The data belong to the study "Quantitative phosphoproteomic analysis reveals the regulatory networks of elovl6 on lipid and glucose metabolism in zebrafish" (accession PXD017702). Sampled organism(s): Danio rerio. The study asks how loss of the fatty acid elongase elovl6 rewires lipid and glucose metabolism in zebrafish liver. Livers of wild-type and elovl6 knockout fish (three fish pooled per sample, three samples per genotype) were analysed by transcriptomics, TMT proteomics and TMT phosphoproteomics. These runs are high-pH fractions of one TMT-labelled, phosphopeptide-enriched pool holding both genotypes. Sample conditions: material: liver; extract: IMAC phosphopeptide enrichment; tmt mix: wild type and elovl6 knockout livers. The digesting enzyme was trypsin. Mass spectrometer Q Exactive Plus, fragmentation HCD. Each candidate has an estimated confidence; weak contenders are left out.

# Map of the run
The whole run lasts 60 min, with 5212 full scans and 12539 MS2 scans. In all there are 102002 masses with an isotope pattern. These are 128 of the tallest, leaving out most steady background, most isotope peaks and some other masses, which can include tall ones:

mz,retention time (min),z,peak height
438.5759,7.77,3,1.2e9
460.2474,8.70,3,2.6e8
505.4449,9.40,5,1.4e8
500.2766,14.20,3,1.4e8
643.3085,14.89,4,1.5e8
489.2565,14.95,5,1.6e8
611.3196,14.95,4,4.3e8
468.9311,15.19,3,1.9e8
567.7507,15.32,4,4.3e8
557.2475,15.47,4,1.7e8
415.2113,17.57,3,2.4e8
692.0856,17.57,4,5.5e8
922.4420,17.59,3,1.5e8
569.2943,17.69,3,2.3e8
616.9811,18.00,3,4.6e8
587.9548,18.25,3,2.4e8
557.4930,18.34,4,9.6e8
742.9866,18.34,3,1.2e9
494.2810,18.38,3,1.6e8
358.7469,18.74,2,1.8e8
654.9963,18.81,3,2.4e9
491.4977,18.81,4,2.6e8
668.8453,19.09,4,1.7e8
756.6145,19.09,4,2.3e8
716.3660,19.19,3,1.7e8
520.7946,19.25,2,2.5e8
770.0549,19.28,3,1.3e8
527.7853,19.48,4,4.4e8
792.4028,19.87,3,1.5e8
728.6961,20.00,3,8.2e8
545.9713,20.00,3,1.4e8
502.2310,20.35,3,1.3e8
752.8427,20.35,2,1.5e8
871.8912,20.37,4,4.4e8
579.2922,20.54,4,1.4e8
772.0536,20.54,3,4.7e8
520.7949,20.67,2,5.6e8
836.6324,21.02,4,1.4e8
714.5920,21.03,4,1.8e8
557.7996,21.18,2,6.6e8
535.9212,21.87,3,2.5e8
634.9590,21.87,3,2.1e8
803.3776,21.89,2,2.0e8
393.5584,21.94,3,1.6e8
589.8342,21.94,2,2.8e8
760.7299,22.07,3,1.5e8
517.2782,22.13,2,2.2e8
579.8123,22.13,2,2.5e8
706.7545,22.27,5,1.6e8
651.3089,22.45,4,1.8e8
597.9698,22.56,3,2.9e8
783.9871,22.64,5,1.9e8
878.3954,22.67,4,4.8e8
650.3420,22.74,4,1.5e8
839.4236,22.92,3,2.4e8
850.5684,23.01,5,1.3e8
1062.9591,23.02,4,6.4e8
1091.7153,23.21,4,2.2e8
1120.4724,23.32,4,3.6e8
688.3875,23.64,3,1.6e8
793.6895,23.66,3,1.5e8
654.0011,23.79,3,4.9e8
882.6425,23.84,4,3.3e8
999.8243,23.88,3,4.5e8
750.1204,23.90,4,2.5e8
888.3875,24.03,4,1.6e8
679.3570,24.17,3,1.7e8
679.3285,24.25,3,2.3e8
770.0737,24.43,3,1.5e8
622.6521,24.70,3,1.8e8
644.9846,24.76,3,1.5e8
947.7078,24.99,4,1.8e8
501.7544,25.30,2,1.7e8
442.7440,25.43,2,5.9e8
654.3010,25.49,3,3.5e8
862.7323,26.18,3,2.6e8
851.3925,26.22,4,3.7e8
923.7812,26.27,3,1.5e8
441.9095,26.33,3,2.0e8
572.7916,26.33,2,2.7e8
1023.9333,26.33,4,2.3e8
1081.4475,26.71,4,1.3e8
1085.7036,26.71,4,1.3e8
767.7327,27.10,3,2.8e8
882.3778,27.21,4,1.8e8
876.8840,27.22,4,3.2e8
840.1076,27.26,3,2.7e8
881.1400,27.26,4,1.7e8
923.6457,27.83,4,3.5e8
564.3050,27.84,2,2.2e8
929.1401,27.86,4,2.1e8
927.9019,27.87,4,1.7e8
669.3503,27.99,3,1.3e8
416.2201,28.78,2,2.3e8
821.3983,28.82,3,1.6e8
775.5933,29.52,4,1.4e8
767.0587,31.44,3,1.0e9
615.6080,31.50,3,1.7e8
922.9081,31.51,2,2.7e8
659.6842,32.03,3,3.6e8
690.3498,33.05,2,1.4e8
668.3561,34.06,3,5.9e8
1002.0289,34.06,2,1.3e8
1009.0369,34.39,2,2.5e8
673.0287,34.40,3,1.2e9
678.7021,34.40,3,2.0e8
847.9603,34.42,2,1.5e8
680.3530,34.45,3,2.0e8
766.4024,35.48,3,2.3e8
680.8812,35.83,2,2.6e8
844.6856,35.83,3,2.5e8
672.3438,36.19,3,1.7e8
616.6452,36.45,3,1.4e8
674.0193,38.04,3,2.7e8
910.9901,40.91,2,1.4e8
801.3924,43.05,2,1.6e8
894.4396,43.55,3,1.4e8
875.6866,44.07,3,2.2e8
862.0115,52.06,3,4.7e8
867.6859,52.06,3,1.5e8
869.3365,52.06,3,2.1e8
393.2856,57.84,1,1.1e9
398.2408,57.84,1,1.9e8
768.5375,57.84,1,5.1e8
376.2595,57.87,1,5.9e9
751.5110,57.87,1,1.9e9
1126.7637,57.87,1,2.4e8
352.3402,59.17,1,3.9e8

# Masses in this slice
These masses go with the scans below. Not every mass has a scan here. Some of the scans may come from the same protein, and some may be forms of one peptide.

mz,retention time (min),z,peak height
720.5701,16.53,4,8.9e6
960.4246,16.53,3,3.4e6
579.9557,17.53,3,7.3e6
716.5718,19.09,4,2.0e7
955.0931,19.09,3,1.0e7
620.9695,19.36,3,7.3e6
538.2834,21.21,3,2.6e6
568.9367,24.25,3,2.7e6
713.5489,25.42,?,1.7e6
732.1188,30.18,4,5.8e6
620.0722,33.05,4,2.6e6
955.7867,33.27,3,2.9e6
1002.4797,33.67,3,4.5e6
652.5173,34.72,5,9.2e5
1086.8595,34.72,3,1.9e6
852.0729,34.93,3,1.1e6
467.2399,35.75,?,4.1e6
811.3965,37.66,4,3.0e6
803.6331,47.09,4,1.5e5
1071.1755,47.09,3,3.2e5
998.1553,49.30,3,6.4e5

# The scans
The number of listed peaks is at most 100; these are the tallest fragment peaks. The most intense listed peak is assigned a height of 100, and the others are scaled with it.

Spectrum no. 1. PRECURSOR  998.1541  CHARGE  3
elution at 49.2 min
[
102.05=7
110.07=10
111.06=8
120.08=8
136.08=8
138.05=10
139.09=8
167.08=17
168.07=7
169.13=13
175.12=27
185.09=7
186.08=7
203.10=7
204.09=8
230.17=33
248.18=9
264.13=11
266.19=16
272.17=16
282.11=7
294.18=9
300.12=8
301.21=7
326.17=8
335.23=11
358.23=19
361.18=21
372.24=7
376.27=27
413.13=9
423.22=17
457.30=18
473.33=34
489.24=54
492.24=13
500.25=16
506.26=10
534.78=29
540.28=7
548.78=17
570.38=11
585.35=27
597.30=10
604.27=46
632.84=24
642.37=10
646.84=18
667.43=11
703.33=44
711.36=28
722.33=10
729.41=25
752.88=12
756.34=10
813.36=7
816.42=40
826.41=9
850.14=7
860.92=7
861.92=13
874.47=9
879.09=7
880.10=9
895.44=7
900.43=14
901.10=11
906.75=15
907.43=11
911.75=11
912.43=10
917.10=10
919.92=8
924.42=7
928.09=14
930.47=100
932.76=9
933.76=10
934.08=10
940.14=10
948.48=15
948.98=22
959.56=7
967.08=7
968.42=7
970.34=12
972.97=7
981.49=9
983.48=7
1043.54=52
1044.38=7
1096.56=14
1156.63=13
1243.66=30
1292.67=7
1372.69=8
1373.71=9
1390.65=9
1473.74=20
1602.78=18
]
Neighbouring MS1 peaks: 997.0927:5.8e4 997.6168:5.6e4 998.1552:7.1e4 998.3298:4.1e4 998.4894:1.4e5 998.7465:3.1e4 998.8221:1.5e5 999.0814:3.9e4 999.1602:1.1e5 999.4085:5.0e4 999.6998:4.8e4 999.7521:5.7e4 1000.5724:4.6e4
Best hit: (tmt)-QVQGSSNS(ph)PPVETESLLNIVDQGER 65%; else (tmt)-QVQGSS(ph)NSPPVETESLLNIVDQGER 30%
Source protein: TGF-beta-activated kinase 1 and MAP3K7-binding protein 3 isoform X1 (tab3, A0AC58G7T5)
Ions assigned for the first candidate:
imm E: 102.05
y1: 175.12
tag ion: 230.17
int. PPV: 294.18
int. PVE: 326.17
b1: 358.23
y3: 361.18
int. PPVE: 423.22
b2: 457.30
y4: 489.24
b3: 585.35
y5: 604.27
b4: 642.37
y6: 703.33
b5: 729.41
y7: 816.42
y17^2+: 948.48
y17^2+ isotope: 948.98
y9: 1043.54
b9-98: 1096.56
y10: 1156.63
y11: 1243.66
b11-98: 1292.67
y12: 1372.69
b11: 1390.65
y13: 1473.74
y14: 1602.78

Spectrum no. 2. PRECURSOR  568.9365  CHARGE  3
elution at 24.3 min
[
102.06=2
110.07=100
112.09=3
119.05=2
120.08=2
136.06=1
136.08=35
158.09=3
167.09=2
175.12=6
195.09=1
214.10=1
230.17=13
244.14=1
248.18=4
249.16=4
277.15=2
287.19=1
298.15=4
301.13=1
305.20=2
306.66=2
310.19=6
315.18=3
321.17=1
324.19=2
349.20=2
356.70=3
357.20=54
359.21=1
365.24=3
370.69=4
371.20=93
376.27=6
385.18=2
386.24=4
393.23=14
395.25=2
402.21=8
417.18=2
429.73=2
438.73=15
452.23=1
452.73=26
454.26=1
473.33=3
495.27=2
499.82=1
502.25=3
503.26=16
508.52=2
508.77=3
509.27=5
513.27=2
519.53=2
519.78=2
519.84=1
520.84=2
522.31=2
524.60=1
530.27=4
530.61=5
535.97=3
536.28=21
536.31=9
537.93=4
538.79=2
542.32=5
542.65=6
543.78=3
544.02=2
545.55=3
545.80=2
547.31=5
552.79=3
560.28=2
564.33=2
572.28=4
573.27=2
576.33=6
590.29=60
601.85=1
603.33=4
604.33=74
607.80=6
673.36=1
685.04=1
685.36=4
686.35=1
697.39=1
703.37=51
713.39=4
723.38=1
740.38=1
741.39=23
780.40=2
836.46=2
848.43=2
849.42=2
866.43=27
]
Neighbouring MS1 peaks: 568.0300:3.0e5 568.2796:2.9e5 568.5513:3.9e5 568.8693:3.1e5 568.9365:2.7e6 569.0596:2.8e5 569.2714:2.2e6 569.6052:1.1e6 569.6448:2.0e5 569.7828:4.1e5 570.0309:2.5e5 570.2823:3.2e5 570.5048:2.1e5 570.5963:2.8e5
Best hit: (tmt)-YPGGHYLSTSAS(ph)R 65%; else (tmt)-YPGGHYLSTS(ph)ASR 30%
Source protein: G-protein coupled receptor-associated protein LMBRD2a isoform X1 (lmbrd2a, A0A8M3B9B9)
Ions assigned for the first candidate:
imm H: 110.07
imm R-17: 112.09
imm Y: 136.08
y1-17: 158.09
int. GH-28: 167.09
y1: 175.12
int. GH: 195.09
tag ion: 230.17
y2-98: 244.14
int. YL-28: 249.16
int. YL: 277.15
int. HY: 301.13
y3-98: 315.18
a1: 365.24
b5^2+: 371.20
b1: 393.23
y4-98: 402.21
b6^2+: 452.73
y9-98^2+: 502.25
y5-98: 503.26
b7^2+: 509.27
prec-98^3+: 536.28
b8-18^2+: 543.78
b3: 547.31
b8^2+: 552.79
a4: 576.33
y6-98: 590.29
b4: 604.33
y12-98^2+: 607.80
y7-98: 703.37
a5: 713.39
b5: 741.39
y8-98: 866.43

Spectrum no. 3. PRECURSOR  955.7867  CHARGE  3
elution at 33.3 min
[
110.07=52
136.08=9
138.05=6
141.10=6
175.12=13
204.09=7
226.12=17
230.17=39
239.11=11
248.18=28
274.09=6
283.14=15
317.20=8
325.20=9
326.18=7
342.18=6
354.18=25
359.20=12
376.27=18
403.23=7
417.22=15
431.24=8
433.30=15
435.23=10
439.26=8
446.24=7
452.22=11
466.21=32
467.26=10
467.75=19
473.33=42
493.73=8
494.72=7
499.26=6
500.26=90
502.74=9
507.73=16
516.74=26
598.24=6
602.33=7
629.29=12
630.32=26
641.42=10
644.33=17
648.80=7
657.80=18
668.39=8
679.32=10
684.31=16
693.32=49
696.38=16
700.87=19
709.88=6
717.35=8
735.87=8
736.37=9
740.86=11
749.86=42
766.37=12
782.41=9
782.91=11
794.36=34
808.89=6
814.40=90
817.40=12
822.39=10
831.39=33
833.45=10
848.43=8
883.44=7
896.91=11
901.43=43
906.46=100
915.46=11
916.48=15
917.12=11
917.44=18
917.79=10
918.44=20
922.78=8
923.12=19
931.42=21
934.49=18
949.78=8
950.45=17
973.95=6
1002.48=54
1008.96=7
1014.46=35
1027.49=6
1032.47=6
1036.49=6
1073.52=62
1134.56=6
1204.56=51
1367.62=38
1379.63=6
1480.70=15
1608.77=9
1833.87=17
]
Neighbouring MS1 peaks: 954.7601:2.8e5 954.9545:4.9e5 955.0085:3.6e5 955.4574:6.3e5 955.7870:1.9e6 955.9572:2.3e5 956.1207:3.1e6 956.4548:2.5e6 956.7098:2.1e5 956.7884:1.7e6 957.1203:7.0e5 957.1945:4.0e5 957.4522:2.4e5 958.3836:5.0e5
Best hit: (tmt)-SNS(ph)PVHTPQGALYMATSPSPSSPSR 99%
Source protein: TGF-beta-activated kinase 1 and MAP3K7-binding protein 3 isoform X1 (tab3, A0AC58G7T5)
Ions assigned:
imm H: 110.07
imm Y: 136.08
y1: 175.12
int. PQ: 226.12
tag ion: 230.17
int. HT: 239.11
int. PQG: 283.14
b1: 317.20
y3-17: 342.18
int. PQGA: 354.18
y3: 359.20
b6-98^2+: 417.22
b2: 431.24
int. PVHT: 435.23
y4: 446.24
b6^2+: 466.21
int. PQGAL: 467.26
b7-98^2+: 467.75
b3-98: 500.26
b7-18^2+: 507.73
b7^2+: 516.74
b3: 598.24
b9^2+: 629.29
y6: 630.32
b11-98^2+: 644.33
b10-18^2+: 648.80
b10^2+: 657.80
y13^2+: 684.31
b11^2+: 693.32
b5-98: 696.38
b12-98^2+: 700.87
y7: 717.35
y14^2+: 740.86
b12^2+: 749.86
a5: 766.37
b13-98^2+: 782.41
b13-98^2+ isotope: 782.91
b5: 794.36
y8: 814.40
b13-18^2+: 822.39
b13^2+: 831.39
b6-98: 833.45
b14^2+: 896.91
y9: 901.43
y18^2+: 917.44
prec-98^3+: 923.12
b6: 931.42
b7-98: 934.49
prec-18^3+: 949.78
b16-18^2+: 973.95
y10: 1002.48
b7-18: 1014.46
y20-18^2+: 1027.49
b7: 1032.47
y20^2+: 1036.49
y11: 1073.52
y22^2+: 1134.56
y12: 1204.56
y13: 1367.62
y14: 1480.70
y16: 1608.77
y18: 1833.87

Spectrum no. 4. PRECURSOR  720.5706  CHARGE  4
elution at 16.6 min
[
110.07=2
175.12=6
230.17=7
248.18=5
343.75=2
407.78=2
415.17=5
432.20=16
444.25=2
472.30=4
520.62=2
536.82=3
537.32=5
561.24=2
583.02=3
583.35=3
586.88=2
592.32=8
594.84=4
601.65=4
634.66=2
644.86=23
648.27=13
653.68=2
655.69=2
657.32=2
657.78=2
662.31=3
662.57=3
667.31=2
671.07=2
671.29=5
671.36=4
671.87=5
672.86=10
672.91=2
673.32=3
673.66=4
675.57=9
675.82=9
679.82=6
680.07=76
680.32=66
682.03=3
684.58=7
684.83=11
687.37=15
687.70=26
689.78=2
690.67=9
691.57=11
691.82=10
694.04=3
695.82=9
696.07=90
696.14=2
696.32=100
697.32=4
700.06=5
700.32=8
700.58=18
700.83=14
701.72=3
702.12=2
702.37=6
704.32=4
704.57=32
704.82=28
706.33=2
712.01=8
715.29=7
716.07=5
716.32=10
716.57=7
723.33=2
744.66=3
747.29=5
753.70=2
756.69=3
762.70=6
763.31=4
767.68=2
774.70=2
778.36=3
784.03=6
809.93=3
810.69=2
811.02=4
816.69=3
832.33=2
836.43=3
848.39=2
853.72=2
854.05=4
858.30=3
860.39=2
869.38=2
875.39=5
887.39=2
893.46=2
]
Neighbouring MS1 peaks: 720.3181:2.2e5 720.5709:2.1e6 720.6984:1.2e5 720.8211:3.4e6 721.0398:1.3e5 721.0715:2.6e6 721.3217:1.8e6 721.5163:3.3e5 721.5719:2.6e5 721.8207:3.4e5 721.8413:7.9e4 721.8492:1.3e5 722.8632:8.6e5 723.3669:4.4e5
Best hit: (tmt)-VK(tmt)QEETDDRENM(ox)S(ph)DSEPC(cam)R 99%
Source protein: Uncharacterized protein LOC796475 (si:ch1073-454h17.1, F1QS77)
Ions assigned:
y1: 175.12
tag ion: 230.17
b2^2+: 343.75
b3^2+: 407.78
y3-17: 415.17
y3: 432.20
b4^2+: 472.30
b9^3+: 520.62
b5^2+: 536.82
y4: 561.24
b11^3+: 601.65
b7^2+: 644.86
y5: 648.27
y11-98^2+: 689.78
prec-98^4+: 696.07
prec-98^4+ isotope: 696.32
b8^2+: 702.37
prec-64^4+: 704.57
prec-64^4+ isotope: 704.82
prec-18^4+: 716.07
prec-17^4+: 716.32
prec-17^4+ isotope: 716.57
b14^3+: 744.66
y12-98^2+: 747.29
y6: 763.31
b16^3+: 816.69
y7-98: 832.33
b10-17^2+: 836.43
b11-17^2+: 893.46

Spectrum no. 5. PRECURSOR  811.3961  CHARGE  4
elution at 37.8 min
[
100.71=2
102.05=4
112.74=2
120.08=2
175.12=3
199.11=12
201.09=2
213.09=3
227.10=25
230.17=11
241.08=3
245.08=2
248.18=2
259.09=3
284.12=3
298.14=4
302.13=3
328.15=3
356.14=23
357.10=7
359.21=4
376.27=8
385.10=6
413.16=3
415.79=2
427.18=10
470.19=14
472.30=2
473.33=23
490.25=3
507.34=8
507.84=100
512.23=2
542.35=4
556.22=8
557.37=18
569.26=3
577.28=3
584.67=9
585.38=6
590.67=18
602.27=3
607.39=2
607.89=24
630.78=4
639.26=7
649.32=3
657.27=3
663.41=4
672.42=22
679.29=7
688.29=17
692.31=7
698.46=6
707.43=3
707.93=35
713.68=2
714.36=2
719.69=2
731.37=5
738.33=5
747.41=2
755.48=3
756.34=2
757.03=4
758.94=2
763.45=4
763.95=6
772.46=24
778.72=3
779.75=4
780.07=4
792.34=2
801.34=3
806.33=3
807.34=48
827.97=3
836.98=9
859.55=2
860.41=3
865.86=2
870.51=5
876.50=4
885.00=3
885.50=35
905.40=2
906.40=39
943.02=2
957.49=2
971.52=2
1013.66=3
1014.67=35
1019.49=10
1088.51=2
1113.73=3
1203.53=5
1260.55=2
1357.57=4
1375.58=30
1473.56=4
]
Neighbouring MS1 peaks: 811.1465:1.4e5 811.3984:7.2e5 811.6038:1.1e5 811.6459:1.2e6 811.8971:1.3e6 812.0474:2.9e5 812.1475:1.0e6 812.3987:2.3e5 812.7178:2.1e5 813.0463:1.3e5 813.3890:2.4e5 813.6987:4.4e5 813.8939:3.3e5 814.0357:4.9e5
Best hit: (tmt)-EMSDDVLS(ph)DGDPEEAETVPSK(tmt)PK(tmt) 99%
Source protein: Terminal uridylyltransferase 7 (tut7, A0AC58JMP8)
Ions assigned:
imm E: 102.05
int. PE-28: 199.11
int. EA: 201.09
int. DP: 213.09
int. PE: 227.10
tag ion: 230.17
int. EE-18: 241.08
int. EE: 259.09
int. AET-18: 284.12
int. AET: 302.13
int. PEE: 356.14
b1: 359.21
y1: 376.27
y3^2+: 415.79
int. PEEA: 427.18
y9^3+: 472.30
y2: 473.33
b2: 490.25
y5^2+: 507.84
int. PSK(tmt): 542.35
int. PEEAE: 556.22
y6^2+: 557.37
b3: 577.28
y12^3+: 590.67
y7^2+: 607.89
int. PEEAET: 657.27
y8-18^2+: 663.41
y8^2+: 672.42
b4: 692.31
y9^2+: 707.93
y10-18^2+: 763.45
y10-18^2+ isotope: 763.95
y10^2+: 772.46
b5: 807.34
y11-18^2+: 827.97
y11^2+: 836.98
y12-18^2+: 876.50
y12^2+: 885.50
b6: 906.40
y13^2+: 943.02
y14^2+: 971.52
y5: 1014.67
b7: 1019.49
b8-98: 1088.51
y6: 1113.73
b9-98: 1203.53
b10-98: 1260.55
b11-98: 1375.58
b11: 1473.56

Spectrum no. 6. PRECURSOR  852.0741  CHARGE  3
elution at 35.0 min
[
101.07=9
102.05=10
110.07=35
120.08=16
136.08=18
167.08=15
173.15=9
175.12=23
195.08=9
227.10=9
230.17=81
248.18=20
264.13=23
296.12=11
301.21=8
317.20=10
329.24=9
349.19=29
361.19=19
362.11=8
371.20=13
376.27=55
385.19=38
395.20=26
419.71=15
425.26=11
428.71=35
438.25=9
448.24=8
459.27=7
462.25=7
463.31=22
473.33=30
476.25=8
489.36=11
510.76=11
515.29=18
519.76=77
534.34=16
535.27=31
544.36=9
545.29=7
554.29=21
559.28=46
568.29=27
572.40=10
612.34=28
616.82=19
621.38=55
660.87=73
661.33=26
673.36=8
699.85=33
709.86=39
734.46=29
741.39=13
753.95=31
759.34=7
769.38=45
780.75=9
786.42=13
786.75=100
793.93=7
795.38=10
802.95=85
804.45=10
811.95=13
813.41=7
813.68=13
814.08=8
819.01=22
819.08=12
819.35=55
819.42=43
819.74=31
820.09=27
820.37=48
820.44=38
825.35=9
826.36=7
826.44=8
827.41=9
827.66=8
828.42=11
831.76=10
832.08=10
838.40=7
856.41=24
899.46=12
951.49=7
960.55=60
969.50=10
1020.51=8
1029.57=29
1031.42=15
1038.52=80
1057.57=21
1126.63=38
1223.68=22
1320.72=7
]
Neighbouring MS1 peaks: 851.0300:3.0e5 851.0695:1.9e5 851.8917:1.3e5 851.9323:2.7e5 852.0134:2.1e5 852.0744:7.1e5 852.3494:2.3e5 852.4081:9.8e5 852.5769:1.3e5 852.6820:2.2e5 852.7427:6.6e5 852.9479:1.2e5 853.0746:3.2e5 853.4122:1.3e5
Best hit: (tmt)-SMSPHSIS(ph)PPPS(ph)PEISASK(tmt) 98%
Source protein: Dematin (dmtn, A0AB40E6V5)
Ions assigned:
imm E: 102.05
imm H: 110.07
int. PE: 227.10
tag ion: 230.17
b1: 317.20
int. S(ph)PP: 362.11
y1: 376.27
b5^2+: 385.19
b6-18^2+: 419.71
b6^2+: 428.71
b2: 448.24
y2: 463.31
b7-18^2+: 476.25
y8-98^2+: 515.29
b8-98^2+: 519.76
y3: 534.34
b3: 535.27
b9-98^2+: 568.29
y10-98^2+: 612.34
b10-98^2+: 616.82
y4: 621.38
y11-98^2+: 660.87
y10^2+: 661.33
y11^2+: 709.86
y5: 734.46
a5: 741.39
b5: 769.38
a6: 828.42
b6-18: 838.40
b6: 856.41
b7-18: 951.49
y7: 960.55
b7: 969.50
y8-98: 1029.57
b8-98: 1038.52
y9-98: 1126.63
y10-98: 1223.68
y11-98: 1320.72

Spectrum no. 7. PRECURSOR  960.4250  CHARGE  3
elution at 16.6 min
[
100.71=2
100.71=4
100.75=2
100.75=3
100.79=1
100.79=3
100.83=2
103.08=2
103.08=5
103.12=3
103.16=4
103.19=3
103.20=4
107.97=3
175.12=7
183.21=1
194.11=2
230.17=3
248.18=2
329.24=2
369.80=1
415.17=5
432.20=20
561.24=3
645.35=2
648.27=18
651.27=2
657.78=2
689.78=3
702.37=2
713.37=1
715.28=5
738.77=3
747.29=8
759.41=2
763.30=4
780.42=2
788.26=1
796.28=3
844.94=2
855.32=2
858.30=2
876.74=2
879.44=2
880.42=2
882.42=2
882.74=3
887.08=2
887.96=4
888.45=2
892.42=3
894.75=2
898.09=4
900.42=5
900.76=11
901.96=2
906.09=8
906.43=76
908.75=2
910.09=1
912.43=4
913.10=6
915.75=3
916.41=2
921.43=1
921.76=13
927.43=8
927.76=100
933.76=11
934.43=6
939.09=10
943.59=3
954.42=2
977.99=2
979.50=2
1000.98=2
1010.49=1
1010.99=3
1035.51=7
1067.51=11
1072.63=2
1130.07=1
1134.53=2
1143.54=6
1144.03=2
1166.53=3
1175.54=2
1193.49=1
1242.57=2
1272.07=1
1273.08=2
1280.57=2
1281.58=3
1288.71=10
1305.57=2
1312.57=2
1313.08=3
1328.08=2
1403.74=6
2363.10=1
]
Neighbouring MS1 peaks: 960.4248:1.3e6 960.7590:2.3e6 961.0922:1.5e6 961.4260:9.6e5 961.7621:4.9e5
The same neutral mass as scan 4, at another charge and at about the same time. Recurring here: that scan's b8^2+, y1, y3, y4, y5 and y6.
Best hit: (tmt)-VK(tmt)QEETDDRENM(ox)S(ph)DSEPC(cam)R 99%
Source protein: Uncharacterized protein LOC796475 (si:ch1073-454h17.1, F1QS77)
Ions assigned:
y1: 175.12
tag ion: 230.17
b1: 329.24
y3-17: 415.17
y3: 432.20
y4: 561.24
y5: 648.27
y11-98^2+: 689.78
b8^2+: 702.37
y11^2+: 738.77
y12-98^2+: 747.29
y6: 763.30
b9^2+: 780.42
y12^2+: 796.28
b10^2+: 844.94
y14-98^2+: 855.32
b11^2+: 901.96
prec-98^3+: 927.76
prec-64^3+: 939.09
b4: 943.59
prec-18^3+: 954.42
b14-98^2+: 1067.51
b5: 1072.63
b16-98^2+: 1175.54
b7: 1288.71
b8: 1403.74

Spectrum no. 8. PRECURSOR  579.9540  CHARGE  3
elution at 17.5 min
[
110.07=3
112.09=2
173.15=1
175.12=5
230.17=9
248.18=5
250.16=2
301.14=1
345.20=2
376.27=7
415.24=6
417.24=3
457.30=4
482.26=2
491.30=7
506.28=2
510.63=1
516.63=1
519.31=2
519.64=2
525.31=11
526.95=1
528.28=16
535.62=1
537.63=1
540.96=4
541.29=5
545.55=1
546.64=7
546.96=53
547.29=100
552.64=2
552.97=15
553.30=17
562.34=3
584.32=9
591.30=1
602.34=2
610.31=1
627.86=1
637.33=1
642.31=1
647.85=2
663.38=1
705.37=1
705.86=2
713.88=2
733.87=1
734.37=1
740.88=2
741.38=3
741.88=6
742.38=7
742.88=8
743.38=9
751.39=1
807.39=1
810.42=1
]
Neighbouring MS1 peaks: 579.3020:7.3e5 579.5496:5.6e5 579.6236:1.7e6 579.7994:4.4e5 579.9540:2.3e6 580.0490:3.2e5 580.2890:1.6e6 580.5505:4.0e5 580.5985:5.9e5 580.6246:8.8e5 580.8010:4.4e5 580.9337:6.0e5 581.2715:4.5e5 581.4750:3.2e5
Best hit: (tmt)-HDGAQS(ph)WRDK(tmt) 99%
Source protein: Terminal uridylyltransferase 7 (tut7, A0AC58JMP8)
Ions assigned:
imm H: 110.07
imm R-17: 112.09
tag ion: 230.17
y1: 376.27
y4^2+: 417.24
b2: 482.26
y2: 491.30
prec-98^3+: 547.29
b4: 610.31
y9-98^2+: 637.33
b6-98: 807.39

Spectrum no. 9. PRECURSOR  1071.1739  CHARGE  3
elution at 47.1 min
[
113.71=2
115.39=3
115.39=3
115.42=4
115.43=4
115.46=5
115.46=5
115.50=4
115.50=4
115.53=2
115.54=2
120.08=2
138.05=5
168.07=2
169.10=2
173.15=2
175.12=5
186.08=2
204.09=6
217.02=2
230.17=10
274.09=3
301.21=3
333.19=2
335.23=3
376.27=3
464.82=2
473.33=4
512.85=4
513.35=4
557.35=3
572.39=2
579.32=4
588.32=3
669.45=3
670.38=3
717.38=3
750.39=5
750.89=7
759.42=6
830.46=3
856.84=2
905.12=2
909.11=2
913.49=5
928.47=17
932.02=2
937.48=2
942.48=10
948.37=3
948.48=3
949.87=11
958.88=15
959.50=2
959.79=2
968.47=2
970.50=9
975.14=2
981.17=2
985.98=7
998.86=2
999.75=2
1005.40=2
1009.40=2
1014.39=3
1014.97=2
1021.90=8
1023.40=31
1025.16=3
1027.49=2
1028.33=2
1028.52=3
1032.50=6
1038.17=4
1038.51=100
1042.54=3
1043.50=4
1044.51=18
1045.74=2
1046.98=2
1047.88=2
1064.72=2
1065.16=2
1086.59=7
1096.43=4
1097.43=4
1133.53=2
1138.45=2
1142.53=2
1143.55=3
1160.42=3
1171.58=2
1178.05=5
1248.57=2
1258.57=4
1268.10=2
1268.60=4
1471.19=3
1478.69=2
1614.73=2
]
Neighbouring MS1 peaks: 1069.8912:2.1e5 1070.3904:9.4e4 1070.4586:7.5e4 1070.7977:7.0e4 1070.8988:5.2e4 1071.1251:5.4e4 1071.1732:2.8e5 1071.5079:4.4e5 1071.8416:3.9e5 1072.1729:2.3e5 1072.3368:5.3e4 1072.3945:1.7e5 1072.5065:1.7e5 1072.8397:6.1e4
Best hit: (ac)-MDIK(tmt)AES(ph)DDNLEC(cam)PRPAPIEVFASR 99%
Source protein: Acid-sensing ion channel 1B isoform X2 (asic1b, A0A8M2B8J9)
Ions assigned:
imm F: 120.08
y1: 175.12
tag ion: 230.17
y3: 333.19
y5: 579.32
y12^2+: 670.38
y13^2+: 750.39
y13^2+ isotope: 750.89
b4: 759.42
b5: 830.46
y16^2+: 928.47
b6-17: 942.48
b6: 959.50
y23^3+: 975.14
y17^2+: 985.98
b7-98: 1028.52
prec-98^3+: 1038.51
y18^2+: 1043.50
prec-18^3+: 1065.16
y10: 1086.59
y20-98^2+: 1142.53
b8-98: 1143.55
y21-98^2+: 1178.05
b9-98: 1258.57
b20-98^2+: 1268.10
b20-98^2+ isotope: 1268.60
b12-98: 1614.73

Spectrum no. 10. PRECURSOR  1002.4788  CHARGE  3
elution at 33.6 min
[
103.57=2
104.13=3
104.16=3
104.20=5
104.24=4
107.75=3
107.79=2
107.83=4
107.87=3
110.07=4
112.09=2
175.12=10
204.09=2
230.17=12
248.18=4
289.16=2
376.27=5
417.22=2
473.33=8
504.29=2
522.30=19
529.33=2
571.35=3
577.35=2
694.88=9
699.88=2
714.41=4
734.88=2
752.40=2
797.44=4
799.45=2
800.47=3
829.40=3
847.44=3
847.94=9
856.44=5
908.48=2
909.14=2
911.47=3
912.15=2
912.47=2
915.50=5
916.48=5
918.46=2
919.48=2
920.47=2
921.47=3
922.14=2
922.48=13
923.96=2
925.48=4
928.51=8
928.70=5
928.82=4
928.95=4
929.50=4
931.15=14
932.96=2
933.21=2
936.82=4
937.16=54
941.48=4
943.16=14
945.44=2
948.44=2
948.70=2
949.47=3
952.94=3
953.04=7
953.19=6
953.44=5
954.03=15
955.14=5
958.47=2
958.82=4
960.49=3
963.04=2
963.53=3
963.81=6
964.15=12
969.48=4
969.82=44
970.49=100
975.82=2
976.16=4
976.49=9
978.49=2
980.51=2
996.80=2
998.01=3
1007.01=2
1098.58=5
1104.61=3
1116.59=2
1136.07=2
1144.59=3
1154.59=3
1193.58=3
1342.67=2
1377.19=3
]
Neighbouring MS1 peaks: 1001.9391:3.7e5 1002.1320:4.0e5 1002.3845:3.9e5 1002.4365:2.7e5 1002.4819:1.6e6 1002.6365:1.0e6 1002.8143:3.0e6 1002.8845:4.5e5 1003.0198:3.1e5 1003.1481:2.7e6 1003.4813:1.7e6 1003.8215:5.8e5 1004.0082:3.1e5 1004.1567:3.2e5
Best hit: (tmt)-ANRPEGGS(ph)TS(ph)RDRQPVTVADFISR 50%; else (tmt)-ANRPEGGS(ph)T(ph)SRDRQPVTVADFISR 20%; else (tmt)-ANRPEGGST(ph)S(ph)RDRQPVTVADFISR 15%
Source protein: Fragile X mental retardation syndrome-related protein 2 (fxr2, Q6NY99)
Ions assigned for the first candidate:
y1: 175.12
tag ion: 230.17
y4-18: 504.29
y4: 522.30
b3: 571.35
y12^2+: 694.88
y13^2+: 752.40
b5: 797.44
y8: 908.48
b7: 911.47
y16-98^2+: 915.50
prec-98^3+: 969.82
b8-98: 980.51
prec-17^3+: 996.80
y10: 1104.61
b19-98^2+: 1136.07
b20-98^2+: 1193.58

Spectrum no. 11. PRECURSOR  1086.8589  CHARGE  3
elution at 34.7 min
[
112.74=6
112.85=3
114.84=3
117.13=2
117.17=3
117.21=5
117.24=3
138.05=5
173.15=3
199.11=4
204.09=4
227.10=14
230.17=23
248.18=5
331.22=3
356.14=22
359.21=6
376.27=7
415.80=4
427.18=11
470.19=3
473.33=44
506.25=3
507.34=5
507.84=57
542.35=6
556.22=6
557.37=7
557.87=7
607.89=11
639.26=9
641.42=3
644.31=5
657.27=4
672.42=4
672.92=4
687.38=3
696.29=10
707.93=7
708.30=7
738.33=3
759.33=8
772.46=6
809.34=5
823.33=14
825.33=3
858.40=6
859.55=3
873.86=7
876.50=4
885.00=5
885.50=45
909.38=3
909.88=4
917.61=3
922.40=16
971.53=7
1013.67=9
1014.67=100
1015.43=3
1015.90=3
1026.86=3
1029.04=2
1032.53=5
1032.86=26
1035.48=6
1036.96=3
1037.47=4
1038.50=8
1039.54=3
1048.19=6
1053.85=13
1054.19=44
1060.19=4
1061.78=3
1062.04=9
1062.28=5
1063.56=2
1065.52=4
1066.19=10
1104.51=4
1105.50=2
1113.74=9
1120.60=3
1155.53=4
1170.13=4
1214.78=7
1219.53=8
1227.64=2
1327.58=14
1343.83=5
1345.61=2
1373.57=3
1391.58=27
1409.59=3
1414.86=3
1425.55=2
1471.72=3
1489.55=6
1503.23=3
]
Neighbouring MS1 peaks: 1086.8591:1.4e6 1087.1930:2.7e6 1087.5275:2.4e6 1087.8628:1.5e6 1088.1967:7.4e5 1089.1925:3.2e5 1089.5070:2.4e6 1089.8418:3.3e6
Relative to scan 5, this peptide measures about 16.00 Da heavier. The peaks in common include scan 5's y6, y6^2+, y7^2+, y8^2+, y9^2+, y10^2+, y12^2+ and y14^2+. Shifted by that mass: scan 5's b2 to 506.25, b4 to 708.30, b5 to 823.33, b6 to 922.40, b7 to 1035.48.
Best hit: (tmt)-EM(ox)SDDVLS(ph)DGDPEEAETVPSK(tmt)PK(tmt) 99%
Source protein: Terminal uridylyltransferase 7 (tut7, A0AC58JMP8)
Ions assigned:
int. PE-28: 199.11
int. PE: 227.10
tag ion: 230.17
a1: 331.22
int. PEE: 356.14
b1: 359.21
y1: 376.27
y3^2+: 415.80
int. PEEA: 427.18
y2: 473.33
b2: 506.25
y5^2+: 507.84
int. PSK(tmt): 542.35
int. PEEAE: 556.22
y6^2+: 557.37
y6^2+ isotope: 557.87
y7^2+: 607.89
int. VPSK(tmt): 641.42
b4-64: 644.31
int. PEEAET: 657.27
y8^2+: 672.42
y8^2+ isotope: 672.92
y9^2+: 707.93
b4: 708.30
b5-64: 759.33
y10^2+: 772.46
b5: 823.33
b6-64: 858.40
y12-18^2+: 876.50
y12^2+: 885.50
y4: 917.61
b6: 922.40
y14^2+: 971.53
y5: 1014.67
y15^2+: 1029.04
b7: 1035.48
prec-98^3+: 1054.19
y16-98^2+: 1063.56
prec-64^3+: 1065.52
b8-98: 1104.51
y6: 1113.74
y7: 1214.78
b9-98: 1219.53
y8: 1343.83
b11-98: 1391.58
y9: 1414.86
b11-64: 1425.55
b11: 1489.55

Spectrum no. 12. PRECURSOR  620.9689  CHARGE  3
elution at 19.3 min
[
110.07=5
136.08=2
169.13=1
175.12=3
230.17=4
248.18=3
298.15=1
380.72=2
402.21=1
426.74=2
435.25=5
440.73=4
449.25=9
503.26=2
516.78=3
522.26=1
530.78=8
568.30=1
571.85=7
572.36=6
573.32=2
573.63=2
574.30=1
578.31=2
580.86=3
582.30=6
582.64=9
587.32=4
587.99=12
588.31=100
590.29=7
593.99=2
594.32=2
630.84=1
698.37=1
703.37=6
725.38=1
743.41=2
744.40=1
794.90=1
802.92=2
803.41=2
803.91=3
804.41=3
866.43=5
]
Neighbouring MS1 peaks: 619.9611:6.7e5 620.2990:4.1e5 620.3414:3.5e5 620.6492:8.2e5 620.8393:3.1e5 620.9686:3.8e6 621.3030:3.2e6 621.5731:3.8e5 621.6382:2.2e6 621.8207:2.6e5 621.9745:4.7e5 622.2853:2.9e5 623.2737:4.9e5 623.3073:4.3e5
Best hit: (tmt)-RYPGGHYLSTS(ph)ASR 45%; else (tmt)-RYPGGHYLSTSAS(ph)R 45%
Source protein: G-protein coupled receptor-associated protein LMBRD2a isoform X1 (lmbrd2a, A0A8M3B9B9)
Ions assigned for the first candidate:
imm H: 110.07
imm Y: 136.08
y1: 175.12
tag ion: 230.17
b5^2+: 380.72
y4-98: 402.21
b6-17^2+: 440.73
b6^2+: 449.25
y5-98: 503.26
b7-17^2+: 522.26
b7^2+: 530.78
b8^2+: 587.32
prec-98^3+: 588.31
y6-98: 590.29
b9^2+: 630.84
y7-98: 703.37
b5-17: 743.41
b13-98^2+: 794.90
y8-98: 866.43

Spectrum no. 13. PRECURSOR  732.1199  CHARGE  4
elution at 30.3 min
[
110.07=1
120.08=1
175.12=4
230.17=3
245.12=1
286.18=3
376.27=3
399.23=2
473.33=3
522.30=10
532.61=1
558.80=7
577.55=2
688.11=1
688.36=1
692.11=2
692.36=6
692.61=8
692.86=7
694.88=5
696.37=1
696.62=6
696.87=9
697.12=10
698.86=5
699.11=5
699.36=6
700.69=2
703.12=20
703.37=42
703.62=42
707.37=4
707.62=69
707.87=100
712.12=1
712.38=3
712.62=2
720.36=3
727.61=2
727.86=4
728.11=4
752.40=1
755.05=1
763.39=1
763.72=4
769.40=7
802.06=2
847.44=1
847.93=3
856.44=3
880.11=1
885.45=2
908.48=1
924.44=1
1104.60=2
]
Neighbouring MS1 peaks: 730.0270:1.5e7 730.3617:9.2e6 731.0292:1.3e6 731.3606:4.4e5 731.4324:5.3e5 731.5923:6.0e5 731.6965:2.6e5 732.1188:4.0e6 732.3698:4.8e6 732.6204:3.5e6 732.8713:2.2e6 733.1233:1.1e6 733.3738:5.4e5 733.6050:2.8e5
Best hit: (tmt)-ANRPEGGS(ph)TSRDRQPVTVADFISR 40%; else (tmt)-ANRPEGGSTS(ph)RDRQPVTVADFISR 35%; else (tmt)-ANRPEGGST(ph)SRDRQPVTVADFISR 15%
Source protein: Fragile X mental retardation syndrome-related protein 2 (fxr2, Q6NY99)
Ions assigned for the first candidate:
imm F: 120.08
y1: 175.12
tag ion: 230.17
y2-17: 245.12
b3^2+: 286.18
b5^2+: 399.23
y4: 522.30
y12^2+: 694.88
prec-98^4+: 707.62
prec-98^4+ isotope: 707.87
b12-98^2+: 720.36
prec-18^4+: 727.61
prec-17^4+: 727.86
prec-17^4+ isotope: 728.11
y13^2+: 752.40
b20^3+: 802.06
y8: 908.48
y10: 1104.60

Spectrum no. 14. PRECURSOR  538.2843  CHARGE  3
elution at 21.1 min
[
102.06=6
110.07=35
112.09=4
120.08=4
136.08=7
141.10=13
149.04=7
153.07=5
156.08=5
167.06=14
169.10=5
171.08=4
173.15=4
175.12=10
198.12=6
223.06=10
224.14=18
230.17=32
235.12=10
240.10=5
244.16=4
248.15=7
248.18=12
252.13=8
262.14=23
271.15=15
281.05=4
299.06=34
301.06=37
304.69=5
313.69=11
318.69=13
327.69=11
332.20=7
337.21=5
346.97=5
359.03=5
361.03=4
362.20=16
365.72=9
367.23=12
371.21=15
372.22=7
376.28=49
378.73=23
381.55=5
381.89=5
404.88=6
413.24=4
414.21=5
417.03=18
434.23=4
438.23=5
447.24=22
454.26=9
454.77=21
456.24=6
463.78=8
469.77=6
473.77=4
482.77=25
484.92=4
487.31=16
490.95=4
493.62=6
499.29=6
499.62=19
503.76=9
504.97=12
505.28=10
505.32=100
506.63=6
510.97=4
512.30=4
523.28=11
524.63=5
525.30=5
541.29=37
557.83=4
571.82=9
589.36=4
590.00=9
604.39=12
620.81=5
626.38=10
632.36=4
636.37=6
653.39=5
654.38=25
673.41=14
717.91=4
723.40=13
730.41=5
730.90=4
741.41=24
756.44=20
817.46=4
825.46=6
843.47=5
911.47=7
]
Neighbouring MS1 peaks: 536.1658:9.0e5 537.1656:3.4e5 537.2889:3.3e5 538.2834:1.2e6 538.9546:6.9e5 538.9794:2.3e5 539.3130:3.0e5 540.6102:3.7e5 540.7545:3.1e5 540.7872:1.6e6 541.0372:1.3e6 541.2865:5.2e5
Best hit: (tmt)-HSSLSTS(ph)VEK(tmt) 95%
Source protein: Terminal uridylyltransferase 7 (tut7, A0AC58JMP8)
Ions assigned:
imm E: 102.06
imm H: 110.07
tag ion: 230.17
y2-18^2+: 244.16
b3-18^2+: 262.14
b3^2+: 271.15
b4-18^2+: 318.69
b4^2+: 327.69
y4-98^2+: 337.21
b5-18^2+: 362.20
b1: 367.23
b5^2+: 371.21
y1: 376.28
b2: 454.26
b7-98^2+: 456.24
y2-18: 487.31
y2: 505.32
b3-18: 523.28
b3: 541.29
y3: 604.39
a4: 626.38
b4-18: 636.37
b4: 654.38
y4-98: 673.41
b5-18: 723.40
b5: 741.41
b7-98: 911.47

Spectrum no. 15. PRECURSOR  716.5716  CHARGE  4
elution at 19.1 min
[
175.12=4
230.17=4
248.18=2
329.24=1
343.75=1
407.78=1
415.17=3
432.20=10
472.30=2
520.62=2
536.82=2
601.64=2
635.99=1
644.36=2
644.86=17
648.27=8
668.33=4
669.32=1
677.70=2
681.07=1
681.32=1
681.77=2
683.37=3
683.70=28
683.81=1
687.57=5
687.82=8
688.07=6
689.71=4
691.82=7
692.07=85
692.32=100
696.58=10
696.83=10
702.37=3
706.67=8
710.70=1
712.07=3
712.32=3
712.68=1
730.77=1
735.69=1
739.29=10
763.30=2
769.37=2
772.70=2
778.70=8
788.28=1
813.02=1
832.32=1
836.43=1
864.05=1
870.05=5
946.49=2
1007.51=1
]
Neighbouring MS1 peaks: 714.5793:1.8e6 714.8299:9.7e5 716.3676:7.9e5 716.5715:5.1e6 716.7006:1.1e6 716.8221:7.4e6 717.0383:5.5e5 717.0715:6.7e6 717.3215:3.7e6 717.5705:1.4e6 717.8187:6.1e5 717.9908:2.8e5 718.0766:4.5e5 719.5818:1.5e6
Compared with scan 7, this peptide measures about 16.00 Da lighter. Shared peaks include scan 7's b1, b8^2+, y1, y3, y5 and y6. Moved by the same mass, divided by the ion's charge: that scan's y12^2+ to 788.28.
Best hit: (tmt)-VK(tmt)QEETDDRENMS(ph)DSEPC(cam)R 99%
Source protein: Uncharacterized protein LOC796475 (si:ch1073-454h17.1, F1QS77)
Ions assigned:
y1: 175.12
tag ion: 230.17
b1: 329.24
b2^2+: 343.75
b3^2+: 407.78
y3-17: 415.17
y3: 432.20
b4^2+: 472.30
b9^3+: 520.62
b5^2+: 536.82
b11^3+: 601.64
b7^2+: 644.86
y5: 648.27
y11-98^2+: 681.77
prec-98^4+: 692.07
prec-98^4+ isotope: 692.32
b8^2+: 702.37
prec-18^4+: 712.07
prec-17^4+: 712.32
y12-98^2+: 739.29
y6: 763.30
y12^2+: 788.28
y7-98: 832.32
b10-17^2+: 836.43

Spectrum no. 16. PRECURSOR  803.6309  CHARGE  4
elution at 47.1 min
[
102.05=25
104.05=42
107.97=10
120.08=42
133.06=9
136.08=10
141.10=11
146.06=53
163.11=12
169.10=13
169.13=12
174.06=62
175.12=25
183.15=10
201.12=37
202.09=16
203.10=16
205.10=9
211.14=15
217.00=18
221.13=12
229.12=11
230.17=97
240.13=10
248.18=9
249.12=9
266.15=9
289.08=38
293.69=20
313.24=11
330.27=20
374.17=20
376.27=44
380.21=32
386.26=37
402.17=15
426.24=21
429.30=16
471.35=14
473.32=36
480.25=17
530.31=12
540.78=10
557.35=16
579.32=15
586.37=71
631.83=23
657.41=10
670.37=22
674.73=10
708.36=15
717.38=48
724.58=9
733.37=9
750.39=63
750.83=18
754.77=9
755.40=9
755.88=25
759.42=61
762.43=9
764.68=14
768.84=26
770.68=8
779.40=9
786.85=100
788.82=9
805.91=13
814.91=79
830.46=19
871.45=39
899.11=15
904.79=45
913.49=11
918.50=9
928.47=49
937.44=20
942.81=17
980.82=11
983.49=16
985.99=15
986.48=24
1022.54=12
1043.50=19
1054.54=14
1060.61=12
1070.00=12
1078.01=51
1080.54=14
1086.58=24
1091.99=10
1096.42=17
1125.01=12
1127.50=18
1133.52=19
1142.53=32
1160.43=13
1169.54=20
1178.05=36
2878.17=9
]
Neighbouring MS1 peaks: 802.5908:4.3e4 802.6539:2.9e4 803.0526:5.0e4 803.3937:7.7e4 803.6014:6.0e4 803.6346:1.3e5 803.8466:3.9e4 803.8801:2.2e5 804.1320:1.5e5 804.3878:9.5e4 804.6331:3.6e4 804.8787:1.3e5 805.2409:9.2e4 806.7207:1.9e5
Same neutral mass as scan 9, at another charge and at about the same time. The peaks in common include scan 9's y1, y5, y10, y12^2+, y13^2+, y16^2+, y17^2+ and y18^2+.
Best hit: (ac)-MDIK(tmt)AES(ph)DDNLEC(cam)PRPAPIEVFASR 99%
Source protein: Acid-sensing ion channel 1B isoform X2 (asic1b, A0A8M2B8J9)
Ions assigned:
imm E: 102.05
imm M: 104.05
imm F: 120.08
int. PA-28: 141.10
a1: 146.06
int. PA: 169.10
b1: 174.06
y1: 175.12
int. PI-28: 183.15
int. DI-28: 201.12
int. PI: 211.14
int. DI: 229.12
tag ion: 230.17
int. PAP: 266.15
b2: 289.08
a3: 374.17
b4^2+: 380.21
b3: 402.17
int. K(tmt)A: 429.30
int. IK(tmt): 471.35
y4: 480.25
y5: 579.32
int. DIK(tmt): 586.37
int. DIK(tmt)A: 657.41
y12^2+: 670.37
y6: 708.36
y13^2+: 750.39
b4: 759.42
y14-18^2+: 805.91
y14^2+: 814.91
b5: 830.46
y15^2+: 871.45
y8: 918.50
y16^2+: 928.47
y22^3+: 937.44
y17^2+: 985.99
y17^2+ isotope: 986.48
y18^2+: 1043.50
y19-98^2+: 1078.01
y10: 1086.58
y20-98^2+: 1142.53
y21-98^2+: 1178.05

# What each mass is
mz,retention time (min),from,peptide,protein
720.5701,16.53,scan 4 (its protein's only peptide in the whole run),(tmt)-VK(tmt)QEETDDRENM(ox)S(ph)DSEPC(cam)R,Uncharacterized protein LOC796475 (F1QS77) (rests on one peptide)
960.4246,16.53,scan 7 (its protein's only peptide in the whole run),(tmt)-VK(tmt)QEETDDRENM(ox)S(ph)DSEPC(cam)R,Uncharacterized protein LOC796475 (F1QS77) (rests on one peptide)
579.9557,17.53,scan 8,(tmt)-HDGAQS(ph)WRDK(tmt),tut7
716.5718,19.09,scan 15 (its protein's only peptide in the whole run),(tmt)-VK(tmt)QEETDDRENMS(ph)DSEPC(cam)R,Uncharacterized protein LOC796475 (F1QS77) (rests on one peptide)
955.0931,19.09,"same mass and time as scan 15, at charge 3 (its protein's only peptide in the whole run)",(tmt)-VK(tmt)QEETDDRENMS(ph)DSEPC(cam)R,Uncharacterized protein LOC796475 (F1QS77) (rests on one peptide)
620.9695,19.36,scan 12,(tmt)-RYPGGHYLSTS(ph)ASR (site uncertain),lmbrd2a
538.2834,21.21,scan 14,(tmt)-HSSLSTS(ph)VEK(tmt),tut7
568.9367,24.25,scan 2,(tmt)-YPGGHYLSTSAS(ph)R (site uncertain),lmbrd2a
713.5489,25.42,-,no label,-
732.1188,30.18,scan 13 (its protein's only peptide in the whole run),(tmt)-ANRPEGGS(ph)TSRDRQPVTVADFISR (site uncertain),fxr2 (rests on one peptide)
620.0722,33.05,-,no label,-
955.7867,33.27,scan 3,(tmt)-SNS(ph)PVHTPQGALYMATSPSPSSPSR,tab3
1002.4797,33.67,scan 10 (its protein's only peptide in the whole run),(tmt)-ANRPEGGS(ph)TS(ph)RDRQPVTVADFISR (site uncertain),fxr2 (rests on one peptide)
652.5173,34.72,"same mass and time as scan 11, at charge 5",(tmt)-EM(ox)SDDVLS(ph)DGDPEEAETVPSK(tmt)PK(tmt),tut7
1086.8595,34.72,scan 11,(tmt)-EM(ox)SDDVLS(ph)DGDPEEAETVPSK(tmt)PK(tmt),tut7
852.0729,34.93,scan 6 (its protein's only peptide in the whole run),(tmt)-SMSPHSIS(ph)PPPS(ph)PEISASK(tmt),dmtn (rests on one peptide)
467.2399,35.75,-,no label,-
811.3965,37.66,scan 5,(tmt)-EMSDDVLS(ph)DGDPEEAETVPSK(tmt)PK(tmt),tut7
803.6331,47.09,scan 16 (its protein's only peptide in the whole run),(ac)-MDIK(tmt)AES(ph)DDNLEC(cam)PRPAPIEVFASR,asic1b (rests on one peptide)
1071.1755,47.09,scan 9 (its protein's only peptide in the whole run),(ac)-MDIK(tmt)AES(ph)DDNLEC(cam)PRPAPIEVFASR,asic1b (rests on one peptide)
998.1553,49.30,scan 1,(tmt)-QVQGSSNS(ph)PPVETESLLNIVDQGER (site uncertain),tab3

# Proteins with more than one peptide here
- Scans 1 and 3: 2 peptides of TGF-beta-activated kinase 1 and MAP3K7-binding protein 3 isoform X1 (tab3, A0AC58G7T5). These scans cover residues 300-324 and 371-395 of its 585 residues.
- Scans 2 and 12: 2 peptides of G-protein coupled receptor-associated protein LMBRD2a isoform X1 (lmbrd2a, A0A8M3B9B9). These scans cover residues 683-696 of its 703 residues.
- Scans 5, 8, 11 and 14: 3 peptides of Terminal uridylyltransferase 7 (tut7, A0AC58JMP8). These scans cover residues 93-102, 617-639 and 1184-1193 of its 1198 residues.